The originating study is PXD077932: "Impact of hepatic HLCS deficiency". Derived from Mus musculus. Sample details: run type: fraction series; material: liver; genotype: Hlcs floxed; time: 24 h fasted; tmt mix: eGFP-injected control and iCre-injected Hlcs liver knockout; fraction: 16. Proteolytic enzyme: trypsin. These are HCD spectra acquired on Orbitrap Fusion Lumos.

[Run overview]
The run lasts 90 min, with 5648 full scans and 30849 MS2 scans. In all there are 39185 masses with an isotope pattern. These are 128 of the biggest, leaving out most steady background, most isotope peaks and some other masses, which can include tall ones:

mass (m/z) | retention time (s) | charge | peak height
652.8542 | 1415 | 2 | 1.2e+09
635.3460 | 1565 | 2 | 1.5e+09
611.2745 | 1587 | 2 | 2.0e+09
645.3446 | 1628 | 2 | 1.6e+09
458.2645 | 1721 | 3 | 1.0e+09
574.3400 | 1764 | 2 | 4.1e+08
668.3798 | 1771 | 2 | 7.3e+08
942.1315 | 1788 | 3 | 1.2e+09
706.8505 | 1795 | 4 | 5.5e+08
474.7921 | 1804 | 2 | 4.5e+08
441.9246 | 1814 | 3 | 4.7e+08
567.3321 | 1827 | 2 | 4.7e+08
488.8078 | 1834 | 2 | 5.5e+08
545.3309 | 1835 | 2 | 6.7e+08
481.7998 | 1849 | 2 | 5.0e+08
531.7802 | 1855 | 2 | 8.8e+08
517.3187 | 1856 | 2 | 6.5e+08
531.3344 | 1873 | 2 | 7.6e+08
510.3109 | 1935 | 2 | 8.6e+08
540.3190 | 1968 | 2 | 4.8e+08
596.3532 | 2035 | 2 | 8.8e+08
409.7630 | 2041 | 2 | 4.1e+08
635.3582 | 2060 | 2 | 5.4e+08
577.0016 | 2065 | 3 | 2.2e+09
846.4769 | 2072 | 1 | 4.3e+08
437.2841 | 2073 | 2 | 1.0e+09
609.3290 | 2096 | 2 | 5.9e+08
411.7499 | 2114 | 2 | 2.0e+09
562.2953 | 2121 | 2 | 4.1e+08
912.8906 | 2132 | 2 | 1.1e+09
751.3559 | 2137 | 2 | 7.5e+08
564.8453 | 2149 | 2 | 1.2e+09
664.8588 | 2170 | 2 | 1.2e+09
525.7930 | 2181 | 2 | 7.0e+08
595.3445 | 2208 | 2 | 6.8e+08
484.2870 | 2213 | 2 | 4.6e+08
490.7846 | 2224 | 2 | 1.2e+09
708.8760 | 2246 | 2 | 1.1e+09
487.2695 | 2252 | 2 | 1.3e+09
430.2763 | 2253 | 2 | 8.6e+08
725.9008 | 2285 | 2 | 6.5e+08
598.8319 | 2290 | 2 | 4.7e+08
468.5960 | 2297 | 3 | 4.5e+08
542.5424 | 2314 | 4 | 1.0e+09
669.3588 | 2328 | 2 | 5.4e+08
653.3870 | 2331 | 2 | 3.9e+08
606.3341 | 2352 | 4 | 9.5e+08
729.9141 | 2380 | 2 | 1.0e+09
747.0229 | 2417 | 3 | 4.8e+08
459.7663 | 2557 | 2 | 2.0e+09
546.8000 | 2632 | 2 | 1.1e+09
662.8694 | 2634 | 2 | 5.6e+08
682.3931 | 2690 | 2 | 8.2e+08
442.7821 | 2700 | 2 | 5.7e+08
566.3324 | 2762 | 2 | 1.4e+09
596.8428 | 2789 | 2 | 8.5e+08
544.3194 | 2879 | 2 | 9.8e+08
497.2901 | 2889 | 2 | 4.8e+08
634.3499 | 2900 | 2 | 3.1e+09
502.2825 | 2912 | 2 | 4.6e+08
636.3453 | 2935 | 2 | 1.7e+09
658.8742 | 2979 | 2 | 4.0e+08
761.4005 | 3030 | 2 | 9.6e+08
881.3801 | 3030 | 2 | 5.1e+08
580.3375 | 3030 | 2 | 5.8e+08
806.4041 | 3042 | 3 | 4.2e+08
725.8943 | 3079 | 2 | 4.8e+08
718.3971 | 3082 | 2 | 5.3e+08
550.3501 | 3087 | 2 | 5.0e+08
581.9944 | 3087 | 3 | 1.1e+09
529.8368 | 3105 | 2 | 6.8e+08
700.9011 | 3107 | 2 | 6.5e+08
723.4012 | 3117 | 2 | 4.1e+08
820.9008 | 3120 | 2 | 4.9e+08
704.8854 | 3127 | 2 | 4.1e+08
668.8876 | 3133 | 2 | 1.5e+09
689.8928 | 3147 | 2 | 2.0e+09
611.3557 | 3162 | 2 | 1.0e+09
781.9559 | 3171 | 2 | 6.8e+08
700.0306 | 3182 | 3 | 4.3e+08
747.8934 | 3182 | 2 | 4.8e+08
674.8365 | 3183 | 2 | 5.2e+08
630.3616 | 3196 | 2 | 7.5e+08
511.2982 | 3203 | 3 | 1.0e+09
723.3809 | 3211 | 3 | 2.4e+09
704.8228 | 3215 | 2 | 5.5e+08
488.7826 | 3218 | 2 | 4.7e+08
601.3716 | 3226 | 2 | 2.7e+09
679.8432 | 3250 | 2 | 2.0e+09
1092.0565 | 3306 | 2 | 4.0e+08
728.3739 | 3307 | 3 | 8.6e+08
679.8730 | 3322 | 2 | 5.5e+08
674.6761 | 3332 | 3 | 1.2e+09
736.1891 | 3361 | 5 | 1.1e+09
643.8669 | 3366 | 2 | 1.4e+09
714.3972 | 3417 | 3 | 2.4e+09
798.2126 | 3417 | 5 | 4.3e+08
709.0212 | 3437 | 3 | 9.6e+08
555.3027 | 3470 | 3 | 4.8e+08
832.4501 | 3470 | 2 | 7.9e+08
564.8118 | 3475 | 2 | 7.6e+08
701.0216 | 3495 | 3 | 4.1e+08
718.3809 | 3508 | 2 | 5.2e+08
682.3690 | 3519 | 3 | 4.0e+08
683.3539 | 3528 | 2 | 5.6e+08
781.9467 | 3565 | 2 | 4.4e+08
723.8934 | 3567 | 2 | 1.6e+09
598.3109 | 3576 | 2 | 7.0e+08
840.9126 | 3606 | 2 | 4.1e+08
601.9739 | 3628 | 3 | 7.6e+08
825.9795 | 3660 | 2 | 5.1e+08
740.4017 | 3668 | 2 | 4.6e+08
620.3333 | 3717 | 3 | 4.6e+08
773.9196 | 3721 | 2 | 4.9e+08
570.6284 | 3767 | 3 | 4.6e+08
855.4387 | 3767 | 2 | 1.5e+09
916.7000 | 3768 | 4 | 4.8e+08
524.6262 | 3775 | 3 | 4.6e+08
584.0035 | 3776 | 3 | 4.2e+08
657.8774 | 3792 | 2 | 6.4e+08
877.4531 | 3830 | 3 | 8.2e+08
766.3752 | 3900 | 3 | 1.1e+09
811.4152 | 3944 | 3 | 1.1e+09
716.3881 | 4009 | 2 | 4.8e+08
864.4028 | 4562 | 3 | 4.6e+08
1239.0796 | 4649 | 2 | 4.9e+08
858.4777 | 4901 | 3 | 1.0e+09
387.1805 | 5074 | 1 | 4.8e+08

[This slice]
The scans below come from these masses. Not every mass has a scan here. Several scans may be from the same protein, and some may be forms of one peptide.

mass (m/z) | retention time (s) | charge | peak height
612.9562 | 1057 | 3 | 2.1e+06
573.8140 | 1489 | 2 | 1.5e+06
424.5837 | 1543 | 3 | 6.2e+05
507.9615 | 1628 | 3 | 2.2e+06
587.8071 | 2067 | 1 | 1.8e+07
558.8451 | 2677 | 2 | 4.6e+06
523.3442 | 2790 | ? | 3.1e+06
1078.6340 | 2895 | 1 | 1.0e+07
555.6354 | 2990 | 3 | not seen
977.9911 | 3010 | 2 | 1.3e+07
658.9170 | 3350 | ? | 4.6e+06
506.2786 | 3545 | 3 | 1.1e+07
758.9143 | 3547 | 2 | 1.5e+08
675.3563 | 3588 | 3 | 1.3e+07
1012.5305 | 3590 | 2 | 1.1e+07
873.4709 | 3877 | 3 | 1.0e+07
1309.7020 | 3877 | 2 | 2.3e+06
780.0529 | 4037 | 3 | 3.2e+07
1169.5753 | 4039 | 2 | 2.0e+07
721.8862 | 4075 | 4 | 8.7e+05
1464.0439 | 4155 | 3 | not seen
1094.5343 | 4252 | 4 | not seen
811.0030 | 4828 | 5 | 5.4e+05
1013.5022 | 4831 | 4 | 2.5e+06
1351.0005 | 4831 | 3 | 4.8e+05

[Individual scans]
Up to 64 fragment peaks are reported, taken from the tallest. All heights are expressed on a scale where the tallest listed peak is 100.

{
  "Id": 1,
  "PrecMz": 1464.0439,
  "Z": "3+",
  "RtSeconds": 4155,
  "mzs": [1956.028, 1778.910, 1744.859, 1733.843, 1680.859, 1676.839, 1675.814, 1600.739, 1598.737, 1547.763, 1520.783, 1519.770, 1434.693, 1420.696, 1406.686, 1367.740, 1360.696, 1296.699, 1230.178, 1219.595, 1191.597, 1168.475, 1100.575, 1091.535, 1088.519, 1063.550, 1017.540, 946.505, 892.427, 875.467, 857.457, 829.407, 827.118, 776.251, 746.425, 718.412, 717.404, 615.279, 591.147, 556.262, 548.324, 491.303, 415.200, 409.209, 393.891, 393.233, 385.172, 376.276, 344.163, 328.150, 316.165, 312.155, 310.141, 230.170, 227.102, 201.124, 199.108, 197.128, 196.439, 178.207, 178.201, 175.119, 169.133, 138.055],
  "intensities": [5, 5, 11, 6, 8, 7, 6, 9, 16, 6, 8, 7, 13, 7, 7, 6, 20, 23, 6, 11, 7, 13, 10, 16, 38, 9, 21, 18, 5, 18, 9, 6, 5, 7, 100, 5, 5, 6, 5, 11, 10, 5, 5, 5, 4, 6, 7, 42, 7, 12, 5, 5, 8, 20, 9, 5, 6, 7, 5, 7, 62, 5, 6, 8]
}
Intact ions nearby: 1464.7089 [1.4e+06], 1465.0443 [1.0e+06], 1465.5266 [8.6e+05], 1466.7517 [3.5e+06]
Peptide: DLESLRDYVQSQLQGSEAAPETVEPSEAPVM[+15.9949]AAEPTGDK[+229.1629] - 85%
Protein: Thioredoxin domain-containing protein 5 (Txndc5, Q91W90)
Ion assignments: int. PV-CO = 169.133; int. PV = 197.128; int. PT = 199.108; a2 = 201.124; int. PE = 227.102; intact tag = 230.170; int. PET-H2O = 310.141; int. PET = 328.150; int. PVM[+15.9949] = 344.163; y1 = 376.276; int. PSEA = 385.172; int. APVM[+15.9949] = 415.200; y2 = 491.303; y3 = 548.324; int. PETVE = 556.262; int. PVM[+15.9949]AAE = 615.279; y5 = 746.425; b7 = 829.407; y6-H2O = 857.457; y6 = 875.467; y7 = 946.505; y8 = 1017.540; b9 = 1091.535; y9-CH4SO = 1100.575; a10 = 1191.597; b10 = 1219.595; y11-CH4SO = 1296.699; y11 = 1360.696; y12-CH4SO = 1367.740; a12 = 1406.686; b12 = 1434.693; a13 = 1519.770; a13 isotope = 1520.783; b13 = 1547.763; b14 = 1675.814; y15-CH4SO = 1680.859; y15 = 1744.859

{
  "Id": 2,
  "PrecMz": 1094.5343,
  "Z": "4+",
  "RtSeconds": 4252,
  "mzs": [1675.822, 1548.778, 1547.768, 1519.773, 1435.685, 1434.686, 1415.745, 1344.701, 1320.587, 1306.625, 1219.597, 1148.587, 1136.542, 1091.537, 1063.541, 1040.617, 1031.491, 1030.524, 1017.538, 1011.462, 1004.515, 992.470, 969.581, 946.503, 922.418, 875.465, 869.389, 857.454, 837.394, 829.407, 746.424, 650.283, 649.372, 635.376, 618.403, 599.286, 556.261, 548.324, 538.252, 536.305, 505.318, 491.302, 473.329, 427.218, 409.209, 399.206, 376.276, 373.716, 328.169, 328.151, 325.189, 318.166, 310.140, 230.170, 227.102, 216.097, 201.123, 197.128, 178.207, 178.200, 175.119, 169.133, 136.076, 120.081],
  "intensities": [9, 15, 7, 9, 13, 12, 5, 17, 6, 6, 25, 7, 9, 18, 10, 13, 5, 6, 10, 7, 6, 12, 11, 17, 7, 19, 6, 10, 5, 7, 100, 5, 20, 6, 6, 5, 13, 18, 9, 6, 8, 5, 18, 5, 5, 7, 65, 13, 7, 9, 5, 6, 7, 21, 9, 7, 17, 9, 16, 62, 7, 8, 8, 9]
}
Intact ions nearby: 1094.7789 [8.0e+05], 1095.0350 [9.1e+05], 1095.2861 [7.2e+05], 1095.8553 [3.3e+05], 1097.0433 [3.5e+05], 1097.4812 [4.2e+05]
Against scan 1, the neutral mass is about 15.00 Da lighter. Recurring here: that scan's y1, y2, y3, y5, y6, y7 and y8.
Peptide: [+229.1629]-ESLRDYVQSQLQGSEAAPETVEPSEAPVMAAEPTGDK[+229.1629] - 90%
Protein: Thioredoxin domain-containing protein 5 (Txndc5, Q91W90)
Ion assignments: Imm-Y = 136.076; intact tag = 230.170; int. PET-H2O = 310.140; y4++ = 325.189; int. PET = 328.151; int. PVM = 328.169; y5++ = 373.716; y1 = 376.276; int. APVM = 399.206; int. PETV = 427.218; y2 = 491.302; y3 = 548.324; int. PETVE = 556.261; int. PVMAAE = 599.286; y4 = 649.372; y5 = 746.424; y6-H2O = 857.454; y6 = 875.465; y7 = 946.503; y8 = 1017.538; y9 = 1148.587; y11 = 1344.701; y12 = 1415.745

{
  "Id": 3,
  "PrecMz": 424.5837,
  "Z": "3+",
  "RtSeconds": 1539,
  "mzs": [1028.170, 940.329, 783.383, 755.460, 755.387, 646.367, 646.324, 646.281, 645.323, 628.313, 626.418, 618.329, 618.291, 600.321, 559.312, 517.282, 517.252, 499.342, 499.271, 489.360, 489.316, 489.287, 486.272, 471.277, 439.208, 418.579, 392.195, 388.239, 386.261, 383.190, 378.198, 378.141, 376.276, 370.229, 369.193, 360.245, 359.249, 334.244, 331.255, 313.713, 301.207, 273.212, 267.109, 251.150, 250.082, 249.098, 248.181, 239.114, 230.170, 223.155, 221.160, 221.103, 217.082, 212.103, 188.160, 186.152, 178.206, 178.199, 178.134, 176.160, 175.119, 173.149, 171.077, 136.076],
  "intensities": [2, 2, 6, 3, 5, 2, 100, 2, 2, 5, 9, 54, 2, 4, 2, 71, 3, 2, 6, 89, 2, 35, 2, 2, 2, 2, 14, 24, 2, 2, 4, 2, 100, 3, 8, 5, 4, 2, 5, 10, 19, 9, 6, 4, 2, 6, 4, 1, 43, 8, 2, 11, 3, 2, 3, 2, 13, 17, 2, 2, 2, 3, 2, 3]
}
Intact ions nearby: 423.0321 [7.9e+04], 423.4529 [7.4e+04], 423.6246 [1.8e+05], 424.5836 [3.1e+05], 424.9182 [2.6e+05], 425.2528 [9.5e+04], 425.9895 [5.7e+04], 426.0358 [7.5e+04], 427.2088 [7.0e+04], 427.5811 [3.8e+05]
Peptide: [+229.1629]-ASEEHLK[+229.1629] - 99%
Protein: Nucleoside diphosphate kinase (Nme1nme2, E9PZF0)
Ion assignments: int. SE = 217.082; int. HL-CO = 223.155; intact tag = 230.170; int. EH-CO = 239.114; int. EH-H2O = 249.098; int. HL = 251.150; int. EH = 267.109; a1 = 273.212; b1 = 301.207; y3++ = 313.713; y1-NH3 = 359.249; a2 = 360.245; b2-H2O = 370.229; y1 = 376.276; b5-H2O++ = 383.190; b2 = 388.239; b5++ = 392.195; precursor-H2O+++ = 418.579; y6++ = 486.272; a3 = 489.287; y2 = 489.360; b3-H2O = 499.271; b3 = 517.282; a4 = 618.329; y3 = 626.418; b4-H2O = 628.313; b4 = 646.324; a5 = 755.387; y4 = 755.460; b5 = 783.383

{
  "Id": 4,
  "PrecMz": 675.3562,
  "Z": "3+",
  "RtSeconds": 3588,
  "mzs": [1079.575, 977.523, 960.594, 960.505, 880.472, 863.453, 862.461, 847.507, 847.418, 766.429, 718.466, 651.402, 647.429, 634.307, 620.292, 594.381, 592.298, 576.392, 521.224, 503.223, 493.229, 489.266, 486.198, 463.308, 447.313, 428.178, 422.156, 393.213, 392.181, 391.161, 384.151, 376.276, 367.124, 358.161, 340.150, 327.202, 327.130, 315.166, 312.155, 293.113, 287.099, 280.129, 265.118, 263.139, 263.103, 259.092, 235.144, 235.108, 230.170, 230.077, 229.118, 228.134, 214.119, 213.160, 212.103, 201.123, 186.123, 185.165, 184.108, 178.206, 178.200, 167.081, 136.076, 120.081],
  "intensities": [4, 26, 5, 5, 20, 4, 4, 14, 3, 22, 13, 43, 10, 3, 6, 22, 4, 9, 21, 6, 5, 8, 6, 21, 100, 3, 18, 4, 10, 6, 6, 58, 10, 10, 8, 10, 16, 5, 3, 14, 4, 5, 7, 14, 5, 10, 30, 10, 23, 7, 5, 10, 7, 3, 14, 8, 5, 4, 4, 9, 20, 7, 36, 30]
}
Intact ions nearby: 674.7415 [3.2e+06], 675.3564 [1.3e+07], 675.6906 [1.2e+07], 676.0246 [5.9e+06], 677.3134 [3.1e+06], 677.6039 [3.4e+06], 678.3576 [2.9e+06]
Peptide: VYEEVLNVTPNDGFAK[+229.1629] - 99%
Protein: Aspartyl/asparaginyl beta-hydroxylase (Asph, Q8BSY0)
Ion assignments: Imm-F = 120.081; Imm-Y = 136.076; int. PN-CO = 184.108; int. VL-CO = 185.165; int. NV-CO = 186.123; int. VT = 201.123; int. PN = 212.103; int. VL = 213.160; int. NV = 214.119; int. LN = 228.134; int. EV = 229.118; int. ND = 230.077; intact tag = 230.170; a2 = 235.144; int. EE = 259.092; b2 = 263.139; int. YE-CO = 265.118; int. NDG = 287.099; int. YE = 293.113; int. NVT = 315.166; int. PND = 327.130; int. VLN = 327.202; int. EEV-H2O = 340.150; int. EEV = 358.161; y1 = 376.276; int. PNDG = 384.151; int. DGFA = 391.161; b3 = 392.181; int. YEE = 422.156; int. TPND = 428.178; y2 = 447.313; y7++ = 489.266; a4 = 493.229; b4 = 521.224; a5 = 592.298; y3 = 594.381; b5 = 620.292; y4 = 651.402; y5 = 766.429; b7 = 847.418; y6-H2O = 862.461; y6-NH3 = 863.453; y6 = 880.472; y7-NH3 = 960.505; y7 = 977.523

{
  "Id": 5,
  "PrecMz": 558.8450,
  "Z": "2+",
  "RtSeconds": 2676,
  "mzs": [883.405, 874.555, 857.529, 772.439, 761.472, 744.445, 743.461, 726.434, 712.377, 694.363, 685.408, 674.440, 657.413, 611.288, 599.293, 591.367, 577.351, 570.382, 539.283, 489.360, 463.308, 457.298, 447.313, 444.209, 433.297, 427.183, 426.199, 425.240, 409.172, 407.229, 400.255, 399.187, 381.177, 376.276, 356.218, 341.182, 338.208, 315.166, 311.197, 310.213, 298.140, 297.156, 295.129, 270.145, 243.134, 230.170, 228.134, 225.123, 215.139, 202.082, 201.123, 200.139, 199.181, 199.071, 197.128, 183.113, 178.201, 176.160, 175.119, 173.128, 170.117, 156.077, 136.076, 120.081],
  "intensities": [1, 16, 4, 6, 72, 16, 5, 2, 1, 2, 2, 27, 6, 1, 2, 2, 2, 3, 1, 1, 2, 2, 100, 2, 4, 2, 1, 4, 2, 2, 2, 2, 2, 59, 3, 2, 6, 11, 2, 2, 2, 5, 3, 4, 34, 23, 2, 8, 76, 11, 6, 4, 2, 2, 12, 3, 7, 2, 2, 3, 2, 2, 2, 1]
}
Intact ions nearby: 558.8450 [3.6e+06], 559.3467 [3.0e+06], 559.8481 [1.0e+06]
Peptide: EIISNLAK[+229.1629] - 98%
Protein: Splicing factor 3B subunit 1 (Sf3b1, Q99NB9)
Ion assignments: int. IS-CO = 173.128; int. IS-H2O = 183.113; int. NL-CO = 200.139; int. IS = 201.123; int. SN = 202.082; a2 = 215.139; b2-H2O = 225.123; int. NL = 228.134; intact tag = 230.170; b2 = 243.134; int. ISN-H2O = 297.156; int. ISN = 315.166; b3-H2O = 338.208; b3 = 356.218; y1 = 376.276; b4-H2O = 425.240; y2 = 447.313; b5-H2O = 539.283; y4-NH3 = 657.413; y4 = 674.440; y5-H2O = 743.461; y5-NH3 = 744.445; y5 = 761.472; y6-NH3 = 857.529; y6 = 874.555

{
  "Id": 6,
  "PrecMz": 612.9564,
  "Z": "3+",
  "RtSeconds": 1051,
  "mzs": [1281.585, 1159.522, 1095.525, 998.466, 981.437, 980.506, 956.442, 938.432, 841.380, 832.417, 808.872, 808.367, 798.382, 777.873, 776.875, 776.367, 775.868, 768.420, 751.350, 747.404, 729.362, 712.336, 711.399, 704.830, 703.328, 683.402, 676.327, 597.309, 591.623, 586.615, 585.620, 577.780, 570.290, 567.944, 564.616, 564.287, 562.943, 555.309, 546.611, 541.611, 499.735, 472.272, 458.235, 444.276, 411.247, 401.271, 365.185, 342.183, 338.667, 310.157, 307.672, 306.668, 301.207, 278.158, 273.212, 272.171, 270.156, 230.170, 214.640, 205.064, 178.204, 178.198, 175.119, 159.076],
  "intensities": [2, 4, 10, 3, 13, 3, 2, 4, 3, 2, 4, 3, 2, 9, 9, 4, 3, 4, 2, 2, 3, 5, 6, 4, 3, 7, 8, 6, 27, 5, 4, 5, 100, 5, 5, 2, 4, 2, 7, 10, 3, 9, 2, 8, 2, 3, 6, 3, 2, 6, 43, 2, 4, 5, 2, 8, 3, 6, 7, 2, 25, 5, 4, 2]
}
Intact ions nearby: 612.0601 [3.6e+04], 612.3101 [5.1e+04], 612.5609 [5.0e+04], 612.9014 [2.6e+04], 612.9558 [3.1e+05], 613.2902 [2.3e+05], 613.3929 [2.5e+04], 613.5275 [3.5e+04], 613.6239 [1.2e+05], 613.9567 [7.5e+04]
Peptide: [+229.1629]-AGNM[+15.9949]GVGM[+15.9949]EDGERPR - 99%
Protein: Protein PRRC2A (Prrc2a, Q7TSC1)
Ion assignments: y1 = 175.119; y3++ = 214.640; intact tag = 230.170; y4-H2O++ = 270.156; y2 = 272.171; a1 = 273.212; b1 = 301.207; y5++ = 307.672; y6++ = 365.185; y3-NH3 = 411.247; a3 = 444.276; b3 = 472.272; b4-CH4SO = 555.309; precursor-CH4SO+++ = 591.623; y5-NH3 = 597.309; b5 = 676.327; b6-CH4SO = 711.399; y6-NH3 = 712.336; y6 = 729.362; b7-CH4SO = 768.420; b7 = 832.417; y7-NH3 = 841.380; y9-CH4SO = 998.466; b10-CH4SO = 1159.522

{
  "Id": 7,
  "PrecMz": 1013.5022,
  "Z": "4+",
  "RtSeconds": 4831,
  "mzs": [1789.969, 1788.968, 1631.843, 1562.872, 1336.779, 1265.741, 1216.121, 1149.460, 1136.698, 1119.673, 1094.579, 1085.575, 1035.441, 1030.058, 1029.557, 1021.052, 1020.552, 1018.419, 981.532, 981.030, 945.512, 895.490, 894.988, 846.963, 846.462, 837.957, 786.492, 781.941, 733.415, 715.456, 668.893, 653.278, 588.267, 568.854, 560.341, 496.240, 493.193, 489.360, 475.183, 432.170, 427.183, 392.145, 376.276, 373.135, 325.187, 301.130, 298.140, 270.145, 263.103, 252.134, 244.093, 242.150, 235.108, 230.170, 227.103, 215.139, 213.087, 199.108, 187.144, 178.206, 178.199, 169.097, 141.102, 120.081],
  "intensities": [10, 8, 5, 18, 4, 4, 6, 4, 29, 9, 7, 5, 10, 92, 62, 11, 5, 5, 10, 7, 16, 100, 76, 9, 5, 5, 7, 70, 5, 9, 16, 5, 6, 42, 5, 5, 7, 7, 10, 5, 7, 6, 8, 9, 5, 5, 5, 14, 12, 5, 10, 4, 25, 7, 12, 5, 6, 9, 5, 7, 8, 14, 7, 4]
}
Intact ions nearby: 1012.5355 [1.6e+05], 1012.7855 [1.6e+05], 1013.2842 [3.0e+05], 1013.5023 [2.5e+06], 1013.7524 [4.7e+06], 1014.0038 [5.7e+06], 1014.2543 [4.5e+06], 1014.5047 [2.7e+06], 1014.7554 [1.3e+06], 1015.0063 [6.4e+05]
Peptide: DFETLENWMLQTLNEEPATPEPEAEPPRAPELK[+229.1629] - 99%
Protein: Thioredoxin domain-containing protein 5 (Txndc5, Q91W90)
Ion assignments: Imm-F = 120.081; int. PA-CO = 141.102; int. PA = 169.097; int. TL-CO = 187.144; int. TP = 199.108; int. TL = 215.139; int. EP = 227.103; intact tag = 230.170; a2 = 235.108; int. LQ = 242.150; int. EN = 244.093; int. PAT-H2O = 252.134; b2 = 263.103; int. PAT = 270.145; int. EPA = 298.140; int. NW = 301.130; int. NEE = 373.135; y1 = 376.276; b3 = 392.145; int. EEPA = 427.183; int. NWM = 432.170; b4-H2O = 475.183; y2 = 489.360; b4 = 493.193; int. PATPE = 496.240; y8-NH3++ = 560.341; y8++ = 568.854; b5-H2O = 588.267; int. PEPEAE = 653.278; y10++ = 668.893; y4 = 715.456; y11++ = 733.415; y12++ = 781.941; y5 = 786.492; y13-NH3++ = 837.957; y13++ = 846.462; y13++ isotope = 846.963; y14++ = 894.988; y14++ isotope = 895.490; y15++ = 945.512; y16++ = 981.030; y16++ isotope = 981.532; b8-NH3 = 1018.419; y17-H2O++ = 1020.552; y17-NH3++ = 1021.052; y17++ = 1029.557; y17++ isotope = 1030.058; b8 = 1035.441; y18-NH3++ = 1085.575; y8-NH3 = 1119.673; y8 = 1136.698; b9-NH3 = 1149.460; y9 = 1265.741; y10 = 1336.779; y12 = 1562.872; y14 = 1788.968; y14 isotope = 1789.969

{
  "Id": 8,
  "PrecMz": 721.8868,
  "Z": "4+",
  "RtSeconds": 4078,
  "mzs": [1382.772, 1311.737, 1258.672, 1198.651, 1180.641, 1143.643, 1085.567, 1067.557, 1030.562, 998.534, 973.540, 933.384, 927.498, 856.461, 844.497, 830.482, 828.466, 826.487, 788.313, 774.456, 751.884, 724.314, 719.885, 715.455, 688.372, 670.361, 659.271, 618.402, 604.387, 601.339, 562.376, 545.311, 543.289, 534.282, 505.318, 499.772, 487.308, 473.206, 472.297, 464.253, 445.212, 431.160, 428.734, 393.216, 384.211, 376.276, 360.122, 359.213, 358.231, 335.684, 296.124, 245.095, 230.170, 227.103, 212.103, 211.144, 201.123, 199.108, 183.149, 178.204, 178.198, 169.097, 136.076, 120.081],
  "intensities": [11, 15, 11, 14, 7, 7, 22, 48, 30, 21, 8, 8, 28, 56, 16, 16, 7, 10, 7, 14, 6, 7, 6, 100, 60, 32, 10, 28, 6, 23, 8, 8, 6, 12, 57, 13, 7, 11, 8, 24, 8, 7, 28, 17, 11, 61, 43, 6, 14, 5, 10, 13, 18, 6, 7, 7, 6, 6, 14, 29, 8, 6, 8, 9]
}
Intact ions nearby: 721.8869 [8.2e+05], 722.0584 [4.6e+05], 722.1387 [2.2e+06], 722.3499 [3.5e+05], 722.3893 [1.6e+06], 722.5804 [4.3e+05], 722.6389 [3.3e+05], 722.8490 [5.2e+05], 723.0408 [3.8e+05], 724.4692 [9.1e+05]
Peptide: [+229.1629]-ELESPAAASLLAPM[+15.9949]DLGEEPLEK[+229.1629] - 99%
Protein: Ectonucleotide pyrophosphatase/phosphodiesterase family member 1 (Enpp1, P06802)
Ion assignments: int. PA = 169.097; int. PL-CO = 183.149; int. EP-CO = 199.108; int. SL = 201.123; int. PL = 211.144; int. EP = 227.103; intact tag = 230.170; int. PM[+15.9949] = 245.095; y4++ = 358.231; b1 = 359.213; int. PM[+15.9949]D = 360.122; y1 = 376.276; int. APM[+15.9949]D = 431.160; b2 = 472.297; int. PM[+15.9949]DL = 473.206; y2-H2O = 487.308; y2 = 505.318; b3 = 601.339; y3 = 618.402; int. PM[+15.9949]DLGE = 659.271; b4-H2O = 670.361; b4 = 688.372; y4 = 715.455; y11-CH4SO++ = 719.885; y11++ = 751.884; y5-H2O = 826.487; a6 = 828.466; y5 = 844.497; b6 = 856.461; b7 = 927.498; y6 = 973.540; b8 = 998.534; y7 = 1030.562; b9-H2O = 1067.557; b9 = 1085.567; y8 = 1143.643; b10-H2O = 1180.641; b10 = 1198.651; y9 = 1258.672; b11 = 1311.737; b12 = 1382.772

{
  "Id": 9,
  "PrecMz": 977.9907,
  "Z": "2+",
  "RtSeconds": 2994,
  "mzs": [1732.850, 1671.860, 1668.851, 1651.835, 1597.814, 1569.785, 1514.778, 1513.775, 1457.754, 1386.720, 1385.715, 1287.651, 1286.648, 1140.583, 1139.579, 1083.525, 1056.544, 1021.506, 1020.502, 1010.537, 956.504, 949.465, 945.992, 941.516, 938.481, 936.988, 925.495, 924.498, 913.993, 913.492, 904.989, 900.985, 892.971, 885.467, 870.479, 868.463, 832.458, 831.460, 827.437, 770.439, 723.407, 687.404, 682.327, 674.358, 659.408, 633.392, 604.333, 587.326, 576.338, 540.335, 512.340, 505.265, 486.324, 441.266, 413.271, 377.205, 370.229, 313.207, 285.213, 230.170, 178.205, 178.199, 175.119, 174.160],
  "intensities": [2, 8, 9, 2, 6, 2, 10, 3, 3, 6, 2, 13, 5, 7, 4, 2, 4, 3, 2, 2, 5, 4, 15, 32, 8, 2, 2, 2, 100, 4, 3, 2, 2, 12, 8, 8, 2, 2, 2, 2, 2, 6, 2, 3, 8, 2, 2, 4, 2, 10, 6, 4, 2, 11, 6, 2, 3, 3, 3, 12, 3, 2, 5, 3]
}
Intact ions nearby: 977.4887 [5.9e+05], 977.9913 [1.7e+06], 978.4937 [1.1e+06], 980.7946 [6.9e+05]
Peptide: unidentified
Part of the spectrum fits: [+229.1629]-M[+15.9949]GAVFM[+15.9949]DAPVSGGVGAAR, charge 2, m/z 977.49; its peaks: y1 = 175.119; b3 = 505.265; y7 = 587.326; b4 = 604.333; y8 = 674.358; y10 = 870.479; y11 = 941.516; y12 = 1056.544

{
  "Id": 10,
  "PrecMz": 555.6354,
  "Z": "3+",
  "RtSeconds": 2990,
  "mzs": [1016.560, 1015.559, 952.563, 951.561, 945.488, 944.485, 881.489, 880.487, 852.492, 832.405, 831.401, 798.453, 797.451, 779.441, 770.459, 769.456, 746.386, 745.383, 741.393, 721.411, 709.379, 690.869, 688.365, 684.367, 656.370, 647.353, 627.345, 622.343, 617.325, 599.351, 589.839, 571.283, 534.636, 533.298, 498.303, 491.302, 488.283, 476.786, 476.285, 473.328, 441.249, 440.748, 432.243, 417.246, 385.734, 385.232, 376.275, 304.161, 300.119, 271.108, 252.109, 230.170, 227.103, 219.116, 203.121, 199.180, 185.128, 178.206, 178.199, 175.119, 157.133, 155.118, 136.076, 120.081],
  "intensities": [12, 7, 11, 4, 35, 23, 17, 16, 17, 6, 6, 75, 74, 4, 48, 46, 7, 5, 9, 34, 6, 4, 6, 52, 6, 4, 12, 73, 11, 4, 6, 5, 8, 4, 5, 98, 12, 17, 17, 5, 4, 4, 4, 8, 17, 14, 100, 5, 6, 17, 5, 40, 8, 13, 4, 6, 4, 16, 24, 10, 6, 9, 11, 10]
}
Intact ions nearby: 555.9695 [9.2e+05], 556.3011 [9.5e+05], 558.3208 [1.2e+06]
Peptide: LIRDEGLM[+15.9949]VMDK[+229.1629] - 99%
Protein: Aspartyl/asparaginyl beta-hydroxylase (Asph, Q8BSY0)
Ion assignments: a2 = 199.180; intact tag = 230.170; y1 = 376.275; y2 = 491.302; b4 = 498.303; a5 = 599.351; y3 = 622.343; b5 = 627.345; a6 = 656.370; b6 = 684.367; y4 = 721.411; a7 = 769.456; b7-H2O = 779.441; b7 = 797.451; b7 isotope = 798.453; b8-CH4SO = 880.487; b8-CH4SO isotope = 881.489; b8 = 944.485

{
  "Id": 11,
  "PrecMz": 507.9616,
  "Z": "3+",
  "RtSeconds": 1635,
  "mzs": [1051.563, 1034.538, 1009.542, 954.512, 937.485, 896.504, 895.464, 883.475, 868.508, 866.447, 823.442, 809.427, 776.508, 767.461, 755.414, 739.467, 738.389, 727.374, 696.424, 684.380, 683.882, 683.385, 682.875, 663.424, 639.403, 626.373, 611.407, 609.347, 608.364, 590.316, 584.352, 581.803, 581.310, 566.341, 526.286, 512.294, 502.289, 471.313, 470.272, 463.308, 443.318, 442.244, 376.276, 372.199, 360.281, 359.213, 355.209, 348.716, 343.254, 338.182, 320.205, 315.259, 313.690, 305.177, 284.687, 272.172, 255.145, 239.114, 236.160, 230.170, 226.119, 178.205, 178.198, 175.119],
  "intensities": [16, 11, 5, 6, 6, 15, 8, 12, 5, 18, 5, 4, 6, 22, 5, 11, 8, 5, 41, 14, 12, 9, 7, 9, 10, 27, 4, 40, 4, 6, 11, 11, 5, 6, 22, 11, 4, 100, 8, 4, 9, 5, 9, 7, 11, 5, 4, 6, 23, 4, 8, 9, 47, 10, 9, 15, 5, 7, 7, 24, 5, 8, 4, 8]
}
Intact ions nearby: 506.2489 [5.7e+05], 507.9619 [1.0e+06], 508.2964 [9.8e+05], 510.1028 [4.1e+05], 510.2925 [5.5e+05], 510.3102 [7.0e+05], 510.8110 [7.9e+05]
Peptide: [+229.1629]-LQPAGAEPTRPR - 99%
Protein: Elongin-A (Eloa, Q8CB77)
Ion assignments: y1 = 175.119; int. QP = 226.119; intact tag = 230.170; y2-NH3 = 255.145; y2 = 272.172; y5-NH3++ = 305.177; y5++ = 313.690; a1 = 315.259; b1 = 343.254; int. PTR = 355.209; y8++ = 442.244; a2 = 443.318; b2 = 471.313; precursor-NH3+++ = 502.289; y4-NH3 = 512.294; y10++ = 526.286; y11-H2O++ = 581.310; y11-NH3++ = 581.803; y11++ = 590.316; y5-H2O = 608.364; y5-NH3 = 609.347; a4 = 611.407; y5 = 626.373; b4 = 639.403; b5 = 696.424; y6-NH3 = 738.389; a6 = 739.467; y6 = 755.414; b6 = 767.461; y7-NH3 = 809.427; y8-NH3 = 866.447; a7 = 868.508; y8 = 883.475; b7 = 896.504; y9-NH3 = 937.485; y9 = 954.512; y10-NH3 = 1034.538; y10 = 1051.563

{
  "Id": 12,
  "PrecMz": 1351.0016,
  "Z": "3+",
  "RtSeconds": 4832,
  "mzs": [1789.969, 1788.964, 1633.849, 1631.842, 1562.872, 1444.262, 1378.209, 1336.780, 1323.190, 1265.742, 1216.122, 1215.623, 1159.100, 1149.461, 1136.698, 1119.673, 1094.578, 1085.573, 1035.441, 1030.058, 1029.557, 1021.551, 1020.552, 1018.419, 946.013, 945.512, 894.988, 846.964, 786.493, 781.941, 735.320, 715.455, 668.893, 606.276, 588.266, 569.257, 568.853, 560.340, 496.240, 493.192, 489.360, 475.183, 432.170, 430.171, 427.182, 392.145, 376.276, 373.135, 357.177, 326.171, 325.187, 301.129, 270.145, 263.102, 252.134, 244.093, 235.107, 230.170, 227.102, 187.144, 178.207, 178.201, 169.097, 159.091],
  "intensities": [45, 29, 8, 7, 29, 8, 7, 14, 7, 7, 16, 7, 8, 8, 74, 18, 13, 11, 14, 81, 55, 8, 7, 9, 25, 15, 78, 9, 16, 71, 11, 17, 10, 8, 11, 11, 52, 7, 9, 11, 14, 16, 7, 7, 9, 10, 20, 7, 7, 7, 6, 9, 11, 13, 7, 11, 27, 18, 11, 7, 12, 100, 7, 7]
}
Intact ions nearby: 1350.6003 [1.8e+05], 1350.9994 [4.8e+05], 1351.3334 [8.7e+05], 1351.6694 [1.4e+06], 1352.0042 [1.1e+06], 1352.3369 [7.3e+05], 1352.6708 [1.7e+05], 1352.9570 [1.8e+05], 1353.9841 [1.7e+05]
Same neutral mass as scan 7, at another charge and at about the same time. The peaks in common include scan 7's y10, y10++, y12, y12++, y14, y14++, y15++ and y17++.
Peptide: DFETLENWMLQTLNEEPATPEPEAEPPRAPELK[+229.1629] - 99%
Protein: Thioredoxin domain-containing protein 5 (Txndc5, Q91W90)
Ion assignments: Imm-W = 159.091; int. PA = 169.097; int. EP = 227.102; intact tag = 230.170; a2 = 235.107; int. EN = 244.093; int. PAT-H2O = 252.134; b2 = 263.102; int. PAT = 270.145; int. NW = 301.129; int. LEN = 357.177; int. NEE = 373.135; y1 = 376.276; b3 = 392.145; int. EEPA = 427.182; int. ENW = 430.171; int. NWM = 432.170; b4-H2O = 475.183; y2 = 489.360; b4 = 493.192; int. PATPE = 496.240; y8-NH3++ = 560.340; y8++ = 568.853; b5-H2O = 588.266; b5 = 606.276; y10++ = 668.893; y4 = 715.455; b6 = 735.320; y12++ = 781.941; y5 = 786.493; y14++ = 894.988; y15++ = 945.512; y15++ isotope = 946.013; b8-NH3 = 1018.419; y17-H2O++ = 1020.552; y17++ = 1029.557; y17++ isotope = 1030.058; b8 = 1035.441; y18-NH3++ = 1085.573; y8-NH3 = 1119.673; y8 = 1136.698; b9-NH3 = 1149.461; y20++ = 1215.623; y20++ isotope = 1216.122; y9 = 1265.742; y10 = 1336.780; y23-NH3++ = 1378.209; y12 = 1562.872; y14 = 1788.964; y14 isotope = 1789.969

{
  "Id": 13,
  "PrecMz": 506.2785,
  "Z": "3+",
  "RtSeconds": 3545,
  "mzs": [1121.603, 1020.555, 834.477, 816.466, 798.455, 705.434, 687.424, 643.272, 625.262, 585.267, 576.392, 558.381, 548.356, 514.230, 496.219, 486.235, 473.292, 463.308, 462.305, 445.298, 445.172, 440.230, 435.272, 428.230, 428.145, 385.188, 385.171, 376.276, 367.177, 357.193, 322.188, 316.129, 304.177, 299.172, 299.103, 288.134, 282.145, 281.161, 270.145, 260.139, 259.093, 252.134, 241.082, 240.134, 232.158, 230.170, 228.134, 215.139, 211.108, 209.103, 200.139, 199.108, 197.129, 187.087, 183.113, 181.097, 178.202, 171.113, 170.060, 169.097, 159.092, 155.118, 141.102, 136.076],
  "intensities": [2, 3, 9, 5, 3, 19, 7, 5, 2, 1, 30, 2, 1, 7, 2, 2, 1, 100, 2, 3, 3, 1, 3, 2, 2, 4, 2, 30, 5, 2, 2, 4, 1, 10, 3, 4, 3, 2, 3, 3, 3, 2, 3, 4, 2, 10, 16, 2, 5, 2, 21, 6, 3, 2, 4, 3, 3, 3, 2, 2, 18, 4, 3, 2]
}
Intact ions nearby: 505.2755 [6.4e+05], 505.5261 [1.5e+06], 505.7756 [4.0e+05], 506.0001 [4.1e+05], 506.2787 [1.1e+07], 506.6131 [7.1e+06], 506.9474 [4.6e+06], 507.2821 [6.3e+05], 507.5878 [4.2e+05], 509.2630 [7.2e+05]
Peptide: NLAPTWEELSK[+229.1629] - 99%
Protein: Thioredoxin domain-containing protein 5 (Txndc5, Q91W90)
Ion assignments: int. AP-CO = 141.102; Imm-W = 159.092; int. AP = 169.097; int. PT-CO = 171.113; int. PT-H2O = 181.097; int. PT = 199.108; a2 = 200.139; b2-NH3 = 211.108; b2 = 228.134; intact tag = 230.170; y2++ = 232.158; int. EE-H2O = 241.082; int. APT-H2O = 252.134; int. EE = 259.093; int. TW-CO = 260.139; int. APT = 270.145; b3-H2O = 281.161; b3-NH3 = 282.145; int. TW = 288.134; b3 = 299.172; int. WE = 316.129; int. PTW-H2O = 367.177; y1 = 376.276; int. PTW = 385.188; int. WEE = 445.172; y2-H2O = 445.298; y2 = 463.308; int. PTWE = 514.230; y3-H2O = 558.381; y3 = 576.392; int. PTWEE = 643.272; y4-H2O = 687.424; y4 = 705.434; y5-H2O = 816.466; y5 = 834.477; y6 = 1020.555; y7 = 1121.603

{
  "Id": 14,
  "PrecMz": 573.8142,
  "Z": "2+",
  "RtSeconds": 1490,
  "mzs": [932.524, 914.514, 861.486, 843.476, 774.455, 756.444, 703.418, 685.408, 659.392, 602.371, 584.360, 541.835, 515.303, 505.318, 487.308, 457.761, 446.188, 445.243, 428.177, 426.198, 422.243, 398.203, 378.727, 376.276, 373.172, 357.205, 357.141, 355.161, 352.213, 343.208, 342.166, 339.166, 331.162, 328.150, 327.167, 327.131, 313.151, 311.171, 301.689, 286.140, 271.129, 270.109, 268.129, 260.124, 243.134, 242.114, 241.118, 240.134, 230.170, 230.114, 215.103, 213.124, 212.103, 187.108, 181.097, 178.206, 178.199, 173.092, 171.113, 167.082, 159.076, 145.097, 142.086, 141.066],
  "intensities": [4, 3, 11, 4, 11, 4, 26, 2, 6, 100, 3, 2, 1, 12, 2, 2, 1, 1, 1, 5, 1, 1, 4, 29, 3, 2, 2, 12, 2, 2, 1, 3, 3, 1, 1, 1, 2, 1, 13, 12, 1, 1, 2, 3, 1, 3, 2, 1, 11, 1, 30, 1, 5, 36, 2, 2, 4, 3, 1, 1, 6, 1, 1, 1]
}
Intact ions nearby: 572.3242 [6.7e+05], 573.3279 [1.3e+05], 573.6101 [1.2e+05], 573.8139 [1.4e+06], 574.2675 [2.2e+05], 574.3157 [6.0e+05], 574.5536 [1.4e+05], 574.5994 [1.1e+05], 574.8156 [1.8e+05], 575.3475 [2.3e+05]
Peptide: DVASATPEK[+229.1629] - 99%
Protein: Polymerase delta-interacting protein 2 (Poldip2, Q91VA6)
Ion assignments: int. AS-H2O = 141.066; int. AT-CO = 145.097; int. AS = 159.076; int. VA = 171.113; int. AT = 173.092; a2 = 187.108; int. ASA-H2O = 212.103; b2 = 215.103; int. ASA = 230.114; intact tag = 230.170; int. SAT-H2O = 242.114; int. SAT = 260.124; b3-H2O = 268.129; b3 = 286.140; int. TPE = 328.150; int. ASAT = 331.162; y4-H2O++ = 343.208; y4++ = 352.213; b4-H2O = 355.161; b4 = 373.172; y1 = 376.276; y5-H2O++ = 378.727; y6-H2O++ = 422.243; b5-H2O = 426.198; y7-H2O++ = 457.761; y2-H2O = 487.308; y2 = 505.318; y3-H2O = 584.360; y3 = 602.371; y4-H2O = 685.408; y4 = 703.418; y5-H2O = 756.444; y5 = 774.455; y6-H2O = 843.476; y6 = 861.486; y7-H2O = 914.514; y7 = 932.524

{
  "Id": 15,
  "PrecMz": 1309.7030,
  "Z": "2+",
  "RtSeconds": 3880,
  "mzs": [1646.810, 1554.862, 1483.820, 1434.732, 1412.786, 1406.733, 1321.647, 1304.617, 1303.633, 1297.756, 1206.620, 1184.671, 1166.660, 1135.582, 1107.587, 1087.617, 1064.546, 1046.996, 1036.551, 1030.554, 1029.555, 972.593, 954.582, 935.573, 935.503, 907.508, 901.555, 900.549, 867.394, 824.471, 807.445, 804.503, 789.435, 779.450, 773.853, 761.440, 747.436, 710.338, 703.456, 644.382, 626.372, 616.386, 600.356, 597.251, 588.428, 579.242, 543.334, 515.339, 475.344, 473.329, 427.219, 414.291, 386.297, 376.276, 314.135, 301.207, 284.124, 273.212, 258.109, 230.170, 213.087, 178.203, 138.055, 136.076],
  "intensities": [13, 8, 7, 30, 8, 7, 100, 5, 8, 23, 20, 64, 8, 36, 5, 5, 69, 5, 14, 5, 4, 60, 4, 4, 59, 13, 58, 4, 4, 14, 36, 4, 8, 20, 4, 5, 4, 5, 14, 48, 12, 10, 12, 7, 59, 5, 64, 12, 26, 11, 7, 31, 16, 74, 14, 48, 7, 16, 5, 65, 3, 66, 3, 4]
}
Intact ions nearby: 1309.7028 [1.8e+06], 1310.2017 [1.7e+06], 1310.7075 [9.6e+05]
Peptide: [+229.1629]-AIETYQEAADLPDAPTDLVK[+229.1629] - 99%
Protein: Aspartyl/asparaginyl beta-hydroxylase (Asph, Q8BSY0)
Ion assignments: Imm-Y = 136.076; int. PD = 213.087; intact tag = 230.170; int. QE = 258.109; a1 = 273.212; int. PDA = 284.124; b1 = 301.207; int. PTD = 314.135; y1 = 376.276; a2 = 386.297; b2 = 414.291; int. PTDL = 427.219; y2 = 475.344; a3 = 515.339; b3 = 543.334; y3 = 588.428; int. PDAPTD = 597.251; a4 = 616.386; b4-H2O = 626.372; b4 = 644.382; y4 = 703.456; a5 = 779.450; b5-H2O = 789.435; y5 = 804.503; b5 = 807.445; y6 = 901.555; a6 = 907.508; b6 = 935.503; y7-H2O = 954.582; y7 = 972.593; a7 = 1036.551; b7 = 1064.546; y8 = 1087.617; a8 = 1107.587; b8 = 1135.582; y9-H2O = 1166.660; y9 = 1184.671; b9 = 1206.620; y10 = 1297.756; b10-H2O = 1303.633; b10-NH3 = 1304.617; b10 = 1321.647; a11 = 1406.733; y11 = 1412.786; b11 = 1434.732; y12 = 1483.820; y13 = 1554.862; b13 = 1646.810

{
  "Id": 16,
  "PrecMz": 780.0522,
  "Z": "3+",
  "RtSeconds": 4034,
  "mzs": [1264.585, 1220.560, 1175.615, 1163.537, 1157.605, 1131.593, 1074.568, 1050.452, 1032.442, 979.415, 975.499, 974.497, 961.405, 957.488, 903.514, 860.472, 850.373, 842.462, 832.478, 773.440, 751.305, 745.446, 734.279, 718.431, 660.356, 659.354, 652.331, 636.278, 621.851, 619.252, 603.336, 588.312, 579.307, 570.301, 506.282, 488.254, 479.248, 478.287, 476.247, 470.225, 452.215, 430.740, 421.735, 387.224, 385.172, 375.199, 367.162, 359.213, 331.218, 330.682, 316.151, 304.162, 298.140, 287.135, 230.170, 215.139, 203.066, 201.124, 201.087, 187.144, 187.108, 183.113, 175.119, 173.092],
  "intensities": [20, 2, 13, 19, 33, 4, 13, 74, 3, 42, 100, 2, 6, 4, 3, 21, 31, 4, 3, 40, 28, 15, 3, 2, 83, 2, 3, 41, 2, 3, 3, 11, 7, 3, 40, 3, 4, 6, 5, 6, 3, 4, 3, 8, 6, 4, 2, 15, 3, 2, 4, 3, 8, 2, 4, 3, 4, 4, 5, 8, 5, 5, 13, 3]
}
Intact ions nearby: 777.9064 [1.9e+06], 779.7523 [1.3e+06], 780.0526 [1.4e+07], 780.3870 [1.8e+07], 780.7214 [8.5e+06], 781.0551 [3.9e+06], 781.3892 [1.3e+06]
Peptide: [+229.1629]-EFPGLSDVTIAEVDC[+57.0215]TAER - 99%
Protein: Thioredoxin domain-containing protein 5 (Txndc5, Q91W90)
Ion assignments: int. TA = 173.092; y1 = 175.119; int. LS-H2O = 183.113; int. TI-CO = 187.144; int. AE = 201.087; int. LS = 201.124; int. SD = 203.066; int. TI = 215.139; intact tag = 230.170; y2-NH3 = 287.135; int. LSD-H2O = 298.140; y2 = 304.162; int. LSD = 316.151; a1 = 331.218; b1 = 359.213; y3 = 375.199; int. PGLSD = 470.225; y4 = 476.247; a2 = 478.287; b2 = 506.282; b3 = 603.336; y5-NH3 = 619.252; y5 = 636.278; b4 = 660.356; y6-NH3 = 734.279; a5 = 745.446; y6 = 751.305; b5 = 773.440; a6 = 832.478; b6-H2O = 842.462; y7 = 850.373; b6 = 860.472; b7-H2O = 957.488; y8-H2O = 961.405; b7 = 975.499; y8 = 979.415; y9-H2O = 1032.442; y9 = 1050.452; b8 = 1074.568; b9-H2O = 1157.605; y10 = 1163.537; b9 = 1175.615; y11 = 1264.585

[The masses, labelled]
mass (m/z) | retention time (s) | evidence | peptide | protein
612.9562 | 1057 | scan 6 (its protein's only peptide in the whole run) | [+229.1629]-AGNM[+15.9949]GVGM[+15.9949]EDGERPR | Prrc2a (rests on one peptide)
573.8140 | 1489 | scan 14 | DVASATPEK[+229.1629] | Poldip2
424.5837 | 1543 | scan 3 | [+229.1629]-ASEEHLK[+229.1629] | Nme1nme2
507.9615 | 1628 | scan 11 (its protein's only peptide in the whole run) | [+229.1629]-LQPAGAEPTRPR | Eloa (rests on one peptide)
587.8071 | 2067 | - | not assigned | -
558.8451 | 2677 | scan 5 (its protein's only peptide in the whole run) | EIISNLAK[+229.1629] | Sf3b1 (rests on one peptide)
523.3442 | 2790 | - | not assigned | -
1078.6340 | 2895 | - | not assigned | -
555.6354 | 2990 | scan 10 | LIRDEGLM[+15.9949]VMDK[+229.1629] | Asph
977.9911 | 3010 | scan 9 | not assigned | -
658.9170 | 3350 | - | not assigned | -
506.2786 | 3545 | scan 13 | NLAPTWEELSK[+229.1629] | Txndc5
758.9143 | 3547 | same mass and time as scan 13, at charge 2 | NLAPTWEELSK[+229.1629] | Txndc5
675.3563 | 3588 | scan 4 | VYEEVLNVTPNDGFAK[+229.1629] | Asph
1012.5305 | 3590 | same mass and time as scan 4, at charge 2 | VYEEVLNVTPNDGFAK[+229.1629] | Asph
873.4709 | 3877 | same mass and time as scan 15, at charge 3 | [+229.1629]-AIETYQEAADLPDAPTDLVK[+229.1629] | Asph
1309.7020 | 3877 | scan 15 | [+229.1629]-AIETYQEAADLPDAPTDLVK[+229.1629] | Asph
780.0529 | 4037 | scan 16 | [+229.1629]-EFPGLSDVTIAEVDC[+57.0215]TAER | Txndc5
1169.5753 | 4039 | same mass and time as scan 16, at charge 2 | [+229.1629]-EFPGLSDVTIAEVDC[+57.0215]TAER | Txndc5
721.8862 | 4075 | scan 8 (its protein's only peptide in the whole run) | [+229.1629]-ELESPAAASLLAPM[+15.9949]DLGEEPLEK[+229.1629] | Enpp1 (rests on one peptide)
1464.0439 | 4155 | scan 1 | DLESLRDYVQSQLQGSEAAPETVEPSEAPVM[+15.9949]AAEPTGDK[+229.1629] | Txndc5
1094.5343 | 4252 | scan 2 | [+229.1629]-ESLRDYVQSQLQGSEAAPETVEPSEAPVMAAEPTGDK[+229.1629] | Txndc5
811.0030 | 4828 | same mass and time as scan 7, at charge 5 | DFETLENWMLQTLNEEPATPEPEAEPPRAPELK[+229.1629] | Txndc5
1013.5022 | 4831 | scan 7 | DFETLENWMLQTLNEEPATPEPEAEPPRAPELK[+229.1629] | Txndc5
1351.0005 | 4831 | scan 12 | DFETLENWMLQTLNEEPATPEPEAEPPRAPELK[+229.1629] | Txndc5

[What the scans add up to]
- Scans 1, 2, 7, 12, 13 and 16: 5 peptides of Thioredoxin domain-containing protein 5 (Txndc5, Q91W90). These scans cover residues 142-174, 268-306, 340-350 and 352-370 of its 417 residues.
- Scans 4, 10 and 15: 3 peptides of Aspartyl/asparaginyl beta-hydroxylase (Asph, Q8BSY0). These scans cover residues 384-403, 459-474 and 579-590 of its 741 residues.